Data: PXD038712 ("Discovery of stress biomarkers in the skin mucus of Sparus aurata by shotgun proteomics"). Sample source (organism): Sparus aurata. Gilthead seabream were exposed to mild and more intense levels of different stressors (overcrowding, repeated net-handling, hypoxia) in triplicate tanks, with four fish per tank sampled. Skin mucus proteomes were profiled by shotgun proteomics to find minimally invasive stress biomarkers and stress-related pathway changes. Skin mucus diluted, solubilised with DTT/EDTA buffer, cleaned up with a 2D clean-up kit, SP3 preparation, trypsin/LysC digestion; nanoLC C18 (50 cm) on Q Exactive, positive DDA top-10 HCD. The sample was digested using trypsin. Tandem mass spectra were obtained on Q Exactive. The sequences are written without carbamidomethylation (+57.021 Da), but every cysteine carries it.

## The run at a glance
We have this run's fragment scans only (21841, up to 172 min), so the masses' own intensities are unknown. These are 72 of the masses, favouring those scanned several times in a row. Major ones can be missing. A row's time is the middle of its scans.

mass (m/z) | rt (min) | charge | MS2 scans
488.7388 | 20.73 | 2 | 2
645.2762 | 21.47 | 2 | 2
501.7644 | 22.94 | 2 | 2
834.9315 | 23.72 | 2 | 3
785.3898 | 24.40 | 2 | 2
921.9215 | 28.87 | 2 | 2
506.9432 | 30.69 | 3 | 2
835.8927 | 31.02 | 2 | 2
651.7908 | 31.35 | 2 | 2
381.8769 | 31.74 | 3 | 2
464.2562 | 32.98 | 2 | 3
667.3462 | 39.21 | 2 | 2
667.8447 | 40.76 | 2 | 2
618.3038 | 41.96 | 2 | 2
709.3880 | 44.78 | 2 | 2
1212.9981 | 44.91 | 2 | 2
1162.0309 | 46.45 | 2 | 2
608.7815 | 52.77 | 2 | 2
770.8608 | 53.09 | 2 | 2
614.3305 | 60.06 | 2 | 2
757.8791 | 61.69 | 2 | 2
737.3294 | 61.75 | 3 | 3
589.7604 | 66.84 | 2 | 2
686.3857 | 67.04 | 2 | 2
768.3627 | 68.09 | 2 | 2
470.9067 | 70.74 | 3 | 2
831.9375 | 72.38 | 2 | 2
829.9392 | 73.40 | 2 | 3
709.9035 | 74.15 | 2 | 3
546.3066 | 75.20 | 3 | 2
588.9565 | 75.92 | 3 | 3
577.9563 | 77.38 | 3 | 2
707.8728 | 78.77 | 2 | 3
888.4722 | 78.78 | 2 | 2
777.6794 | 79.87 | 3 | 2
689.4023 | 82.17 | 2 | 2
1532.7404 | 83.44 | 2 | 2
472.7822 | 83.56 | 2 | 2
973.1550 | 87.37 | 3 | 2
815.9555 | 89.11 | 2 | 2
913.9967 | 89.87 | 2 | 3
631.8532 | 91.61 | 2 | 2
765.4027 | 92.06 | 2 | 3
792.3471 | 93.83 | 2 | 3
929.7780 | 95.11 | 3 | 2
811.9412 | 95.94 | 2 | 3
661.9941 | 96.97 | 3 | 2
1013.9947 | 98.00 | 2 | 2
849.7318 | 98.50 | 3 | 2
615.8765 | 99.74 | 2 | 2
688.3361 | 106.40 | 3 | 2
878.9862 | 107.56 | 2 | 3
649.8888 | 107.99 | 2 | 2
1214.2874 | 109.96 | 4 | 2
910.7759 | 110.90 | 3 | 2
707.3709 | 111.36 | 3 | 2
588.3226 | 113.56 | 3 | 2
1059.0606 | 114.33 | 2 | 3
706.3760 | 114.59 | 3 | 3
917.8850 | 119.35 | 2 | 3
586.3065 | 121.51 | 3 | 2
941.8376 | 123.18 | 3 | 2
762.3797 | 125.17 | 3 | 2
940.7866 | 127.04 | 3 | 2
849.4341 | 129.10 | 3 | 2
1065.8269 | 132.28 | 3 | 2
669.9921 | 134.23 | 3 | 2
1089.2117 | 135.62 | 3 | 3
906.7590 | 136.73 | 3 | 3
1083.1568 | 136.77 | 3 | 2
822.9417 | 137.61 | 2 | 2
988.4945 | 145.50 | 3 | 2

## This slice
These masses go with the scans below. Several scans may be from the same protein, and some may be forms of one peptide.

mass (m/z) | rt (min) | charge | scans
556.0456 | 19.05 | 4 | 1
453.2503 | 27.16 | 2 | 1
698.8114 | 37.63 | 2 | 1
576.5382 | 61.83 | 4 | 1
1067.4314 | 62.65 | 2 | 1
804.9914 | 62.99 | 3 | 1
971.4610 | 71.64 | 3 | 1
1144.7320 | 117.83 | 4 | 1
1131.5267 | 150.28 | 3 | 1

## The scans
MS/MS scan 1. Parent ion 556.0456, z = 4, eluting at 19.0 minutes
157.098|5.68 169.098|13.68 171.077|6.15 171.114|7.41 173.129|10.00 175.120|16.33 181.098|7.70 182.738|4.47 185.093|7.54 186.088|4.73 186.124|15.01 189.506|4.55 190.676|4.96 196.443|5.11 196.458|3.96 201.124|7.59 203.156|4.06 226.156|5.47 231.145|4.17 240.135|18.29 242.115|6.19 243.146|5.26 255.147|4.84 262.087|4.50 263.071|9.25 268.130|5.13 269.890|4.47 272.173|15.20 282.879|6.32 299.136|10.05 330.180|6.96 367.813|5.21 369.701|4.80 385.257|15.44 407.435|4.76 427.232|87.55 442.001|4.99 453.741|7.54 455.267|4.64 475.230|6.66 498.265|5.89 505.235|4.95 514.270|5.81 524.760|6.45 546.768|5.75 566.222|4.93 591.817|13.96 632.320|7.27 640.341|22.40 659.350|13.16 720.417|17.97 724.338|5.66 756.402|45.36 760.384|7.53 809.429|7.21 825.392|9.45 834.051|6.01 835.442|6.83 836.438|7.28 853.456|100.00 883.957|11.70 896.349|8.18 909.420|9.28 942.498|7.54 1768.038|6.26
Assignment: no confident match

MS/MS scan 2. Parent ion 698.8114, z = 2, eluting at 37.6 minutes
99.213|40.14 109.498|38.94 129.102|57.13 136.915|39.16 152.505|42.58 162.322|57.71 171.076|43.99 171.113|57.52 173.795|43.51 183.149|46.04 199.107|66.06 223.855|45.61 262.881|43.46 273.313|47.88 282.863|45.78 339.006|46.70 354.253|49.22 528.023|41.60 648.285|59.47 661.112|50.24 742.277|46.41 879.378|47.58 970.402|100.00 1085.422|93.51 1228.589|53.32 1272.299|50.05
Assignment: TPLDCYSQEQR
ID confidence: probable
Other contenders: none close
Source protein: Engulfment and cell motility 3 (ELMO3, A0A671UVL0)
Annotated peaks: 171.113 = a2, 199.107 = b2, 648.285 = y10++, 970.402 = y7, 1085.422 = y8

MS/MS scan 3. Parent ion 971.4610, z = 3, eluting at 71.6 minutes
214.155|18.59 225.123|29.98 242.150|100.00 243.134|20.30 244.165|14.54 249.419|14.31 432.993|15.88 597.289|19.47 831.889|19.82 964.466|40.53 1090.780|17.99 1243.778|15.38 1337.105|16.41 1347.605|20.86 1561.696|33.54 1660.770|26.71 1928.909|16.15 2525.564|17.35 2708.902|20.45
Assignment: LQIEEGAEDPVAVDVSEQQN[+0.9840]GSEDKPK
ID confidence: possible
Other contenders: none close
Source protein: EF-hand domain family, member D2 (EFHD2, A0A671TVG7), if the peptide is right
Annotated peaks: 214.155 = a2, 225.123 = b2-NH3, 242.150 = b2, 243.134 = int IE, 244.165 = y2, 964.466 = y18++, 1347.605 = y12, 1561.696 = y14, 1660.770 = y15

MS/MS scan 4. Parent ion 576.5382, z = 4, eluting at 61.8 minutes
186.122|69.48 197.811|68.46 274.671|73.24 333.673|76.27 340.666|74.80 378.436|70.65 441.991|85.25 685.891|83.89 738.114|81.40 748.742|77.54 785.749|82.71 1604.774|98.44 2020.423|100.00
Assignment: not identified

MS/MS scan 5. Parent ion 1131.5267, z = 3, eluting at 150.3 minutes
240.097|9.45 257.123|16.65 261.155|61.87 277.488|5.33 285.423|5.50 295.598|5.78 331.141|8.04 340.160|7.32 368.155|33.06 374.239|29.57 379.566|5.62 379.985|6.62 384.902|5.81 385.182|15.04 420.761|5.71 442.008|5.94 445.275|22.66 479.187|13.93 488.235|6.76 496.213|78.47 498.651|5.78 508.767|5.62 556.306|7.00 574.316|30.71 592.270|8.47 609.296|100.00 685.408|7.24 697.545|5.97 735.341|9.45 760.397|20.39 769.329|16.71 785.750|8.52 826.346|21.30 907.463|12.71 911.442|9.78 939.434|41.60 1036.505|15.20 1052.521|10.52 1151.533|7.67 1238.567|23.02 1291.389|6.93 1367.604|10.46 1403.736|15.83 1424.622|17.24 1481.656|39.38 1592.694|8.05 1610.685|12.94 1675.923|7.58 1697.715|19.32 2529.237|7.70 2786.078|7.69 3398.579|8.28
Assignment: [-17.0265]-QGAQQLCGILGVSASELSEGGESDEFWEALGGK
ID confidence: confident
Other contenders: none close
Source protein: Gelsolin (GSN, A0A671YZN2)
Annotated peaks: 240.097 = b3, 257.123 = int QQ, 261.155 = y3, 331.141 = int LCG, 340.160 = a4, 368.155 = b4, 374.239 = y4, 385.182 = int GAQQ, 445.275 = y5, 479.187 = b5-NH3, 496.213 = b5, 556.306 = y6-H2O, 574.316 = y6, 592.270 = b6-NH3, 609.296 = b6, 760.397 = y7, 769.329 = b7, 826.346 = b8, 907.463 = y8, 911.442 = a9, 939.434 = b9, 1036.505 = y9, 1052.521 = b10, 1151.533 = y10, 1238.567 = y11, 1367.604 = y12, 1424.622 = y13, 1481.656 = y14, 1592.694 = y15-H2O, 1610.685 = y15, 1697.715 = y16

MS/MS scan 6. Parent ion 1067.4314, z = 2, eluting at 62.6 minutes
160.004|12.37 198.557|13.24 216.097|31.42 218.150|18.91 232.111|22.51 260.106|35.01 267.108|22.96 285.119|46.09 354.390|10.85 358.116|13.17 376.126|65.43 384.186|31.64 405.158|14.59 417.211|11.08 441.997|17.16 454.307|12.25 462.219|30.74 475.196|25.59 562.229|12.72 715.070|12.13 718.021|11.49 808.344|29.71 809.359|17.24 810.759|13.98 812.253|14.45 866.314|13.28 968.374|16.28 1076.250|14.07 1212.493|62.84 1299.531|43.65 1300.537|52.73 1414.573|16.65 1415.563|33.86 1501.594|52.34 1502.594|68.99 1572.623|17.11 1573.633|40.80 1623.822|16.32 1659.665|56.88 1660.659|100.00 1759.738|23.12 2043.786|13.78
Assignment: NTCVSASDSPFCCSVDEAK
ID confidence: confident
Other contenders: none close
Source protein: inorganic diphosphatase (PPA1, A0A671XX14)
Annotated peaks: 216.097 = b2, 218.150 = y2, 232.111 = int CV-CO, 260.106 = int CV, 358.116 = b3-H2O, 376.126 = b3, 405.158 = int PFC, 462.219 = y4, 475.196 = b4, 562.229 = b5, 808.344 = y7, 968.374 = y8, 1212.493 = y10, 1299.531 = y11, 1300.537 = y11 13C, 1414.573 = y12, 1501.594 = y13, 1502.594 = y13 13C, 1572.623 = y14, 1659.665 = y15, 1660.659 = y15 13C

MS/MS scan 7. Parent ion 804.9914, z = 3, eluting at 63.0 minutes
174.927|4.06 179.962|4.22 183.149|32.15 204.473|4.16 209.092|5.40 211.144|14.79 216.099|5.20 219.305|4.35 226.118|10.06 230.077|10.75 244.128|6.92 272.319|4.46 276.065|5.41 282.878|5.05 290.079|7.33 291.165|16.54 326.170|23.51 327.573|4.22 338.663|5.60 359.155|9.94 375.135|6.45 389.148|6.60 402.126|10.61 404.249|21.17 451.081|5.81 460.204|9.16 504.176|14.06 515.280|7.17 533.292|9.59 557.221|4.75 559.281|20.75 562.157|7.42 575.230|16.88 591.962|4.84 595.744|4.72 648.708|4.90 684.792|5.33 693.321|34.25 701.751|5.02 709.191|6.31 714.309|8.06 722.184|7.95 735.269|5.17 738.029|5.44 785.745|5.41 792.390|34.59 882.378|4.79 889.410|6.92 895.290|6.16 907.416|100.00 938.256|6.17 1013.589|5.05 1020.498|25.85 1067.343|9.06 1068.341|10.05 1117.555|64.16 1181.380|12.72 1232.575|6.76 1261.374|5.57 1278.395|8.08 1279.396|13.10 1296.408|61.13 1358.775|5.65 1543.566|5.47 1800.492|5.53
Assignment: DKDTDCCGDNDPIDVCEIGSK
ID confidence: confident
Other contenders: none close
Source protein: inorganic diphosphatase (PPA1, A0A671XX14)
Annotated peaks: 183.149 = int PI-CO, 211.144 = int PI, 226.118 = b2-H2O, 230.077 = int DN, 244.128 = b2, 276.065 = int DC, 290.079 = int CE, 291.165 = y3, 326.170 = int DPI, 359.155 = b3, 375.135 = int DVC, 389.148 = int VCE, 402.126 = int GDND, 404.249 = y4, 460.204 = b4, 504.176 = int DVCE, 515.280 = y5-H2O, 533.292 = y5, 557.221 = b5-H2O, 559.281 = y10++, 575.230 = b5, 648.708 = b11++, 693.321 = y6, 714.309 = int PIDVCE, 792.390 = y7, 889.410 = y8-H2O, 895.290 = b7, 907.416 = y8, 1020.498 = y9, 1067.343 = b9, 1068.341 = b9 13C, 1117.555 = y10, 1181.380 = b10, 1232.575 = y11, 1278.395 = b11-H2O, 1296.408 = b11

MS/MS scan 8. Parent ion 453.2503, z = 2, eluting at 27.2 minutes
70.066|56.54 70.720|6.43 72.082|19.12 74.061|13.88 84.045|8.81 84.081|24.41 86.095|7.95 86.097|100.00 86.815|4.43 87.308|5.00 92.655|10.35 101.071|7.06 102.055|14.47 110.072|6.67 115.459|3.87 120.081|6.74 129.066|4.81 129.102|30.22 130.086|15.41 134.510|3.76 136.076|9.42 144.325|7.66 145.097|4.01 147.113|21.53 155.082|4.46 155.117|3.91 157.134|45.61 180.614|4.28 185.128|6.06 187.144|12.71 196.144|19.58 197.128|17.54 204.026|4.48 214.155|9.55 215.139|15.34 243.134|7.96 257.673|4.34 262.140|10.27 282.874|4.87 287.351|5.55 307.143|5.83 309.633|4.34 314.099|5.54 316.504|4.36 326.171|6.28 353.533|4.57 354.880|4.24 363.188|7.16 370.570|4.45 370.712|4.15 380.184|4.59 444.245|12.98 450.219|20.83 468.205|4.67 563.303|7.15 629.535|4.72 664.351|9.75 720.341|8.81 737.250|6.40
Assignment: QLTLSTDK
ID confidence: confident
Other contenders: none close
Source protein: Isoleucine--tRNA ligase, cytoplasmic (IARS1, A0A671U5C9)
Annotated peaks: 74.061 = imm(T), 84.045 = imm(Q-NH3), 84.081 = imm(K-NH3), 86.097 = imm(L/I), 101.071 = a1, 129.102 = y1-H2O, 130.086 = y1-NH3, 147.113 = y1, 214.155 = a2, 262.140 = y2, 326.171 = b3-NH3, 363.188 = y3, 444.245 = precursor-H2O++, 450.219 = y4, 563.303 = y5, 664.351 = y6

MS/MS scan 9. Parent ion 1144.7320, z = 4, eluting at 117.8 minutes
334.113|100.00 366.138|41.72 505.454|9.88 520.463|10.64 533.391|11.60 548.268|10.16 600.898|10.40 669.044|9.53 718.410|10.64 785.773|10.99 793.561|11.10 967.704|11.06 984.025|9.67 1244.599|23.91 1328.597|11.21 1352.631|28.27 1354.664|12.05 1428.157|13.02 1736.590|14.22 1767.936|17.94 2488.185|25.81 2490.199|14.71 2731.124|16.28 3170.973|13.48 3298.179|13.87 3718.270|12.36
Assignment: unassigned

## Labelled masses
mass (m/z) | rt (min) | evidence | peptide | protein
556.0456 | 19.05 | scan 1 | unassigned | -
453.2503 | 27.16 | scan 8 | QLTLSTDK | IARS1
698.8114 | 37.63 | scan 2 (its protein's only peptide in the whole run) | TPLDCYSQEQR | ELMO3 (rests on one peptide)
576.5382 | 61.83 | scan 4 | unassigned | -
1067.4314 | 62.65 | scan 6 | NTCVSASDSPFCCSVDEAK | PPA1
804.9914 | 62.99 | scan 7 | DKDTDCCGDNDPIDVCEIGSK | PPA1
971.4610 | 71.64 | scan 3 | LQIEEGAEDPVAVDVSEQQN[+0.9840]GSEDKPK (uncertain) | EFHD2, if the peptide is right
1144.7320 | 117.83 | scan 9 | unassigned | -
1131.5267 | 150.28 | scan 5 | [-17.0265]-QGAQQLCGILGVSASELSEGGESDEFWEALGGK | GSN

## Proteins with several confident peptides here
- Scans 6 and 7: 2 peptides of inorganic diphosphatase (PPA1, A0A671XX14). These scans cover residues 109-129 and 245-263 of its 291 residues.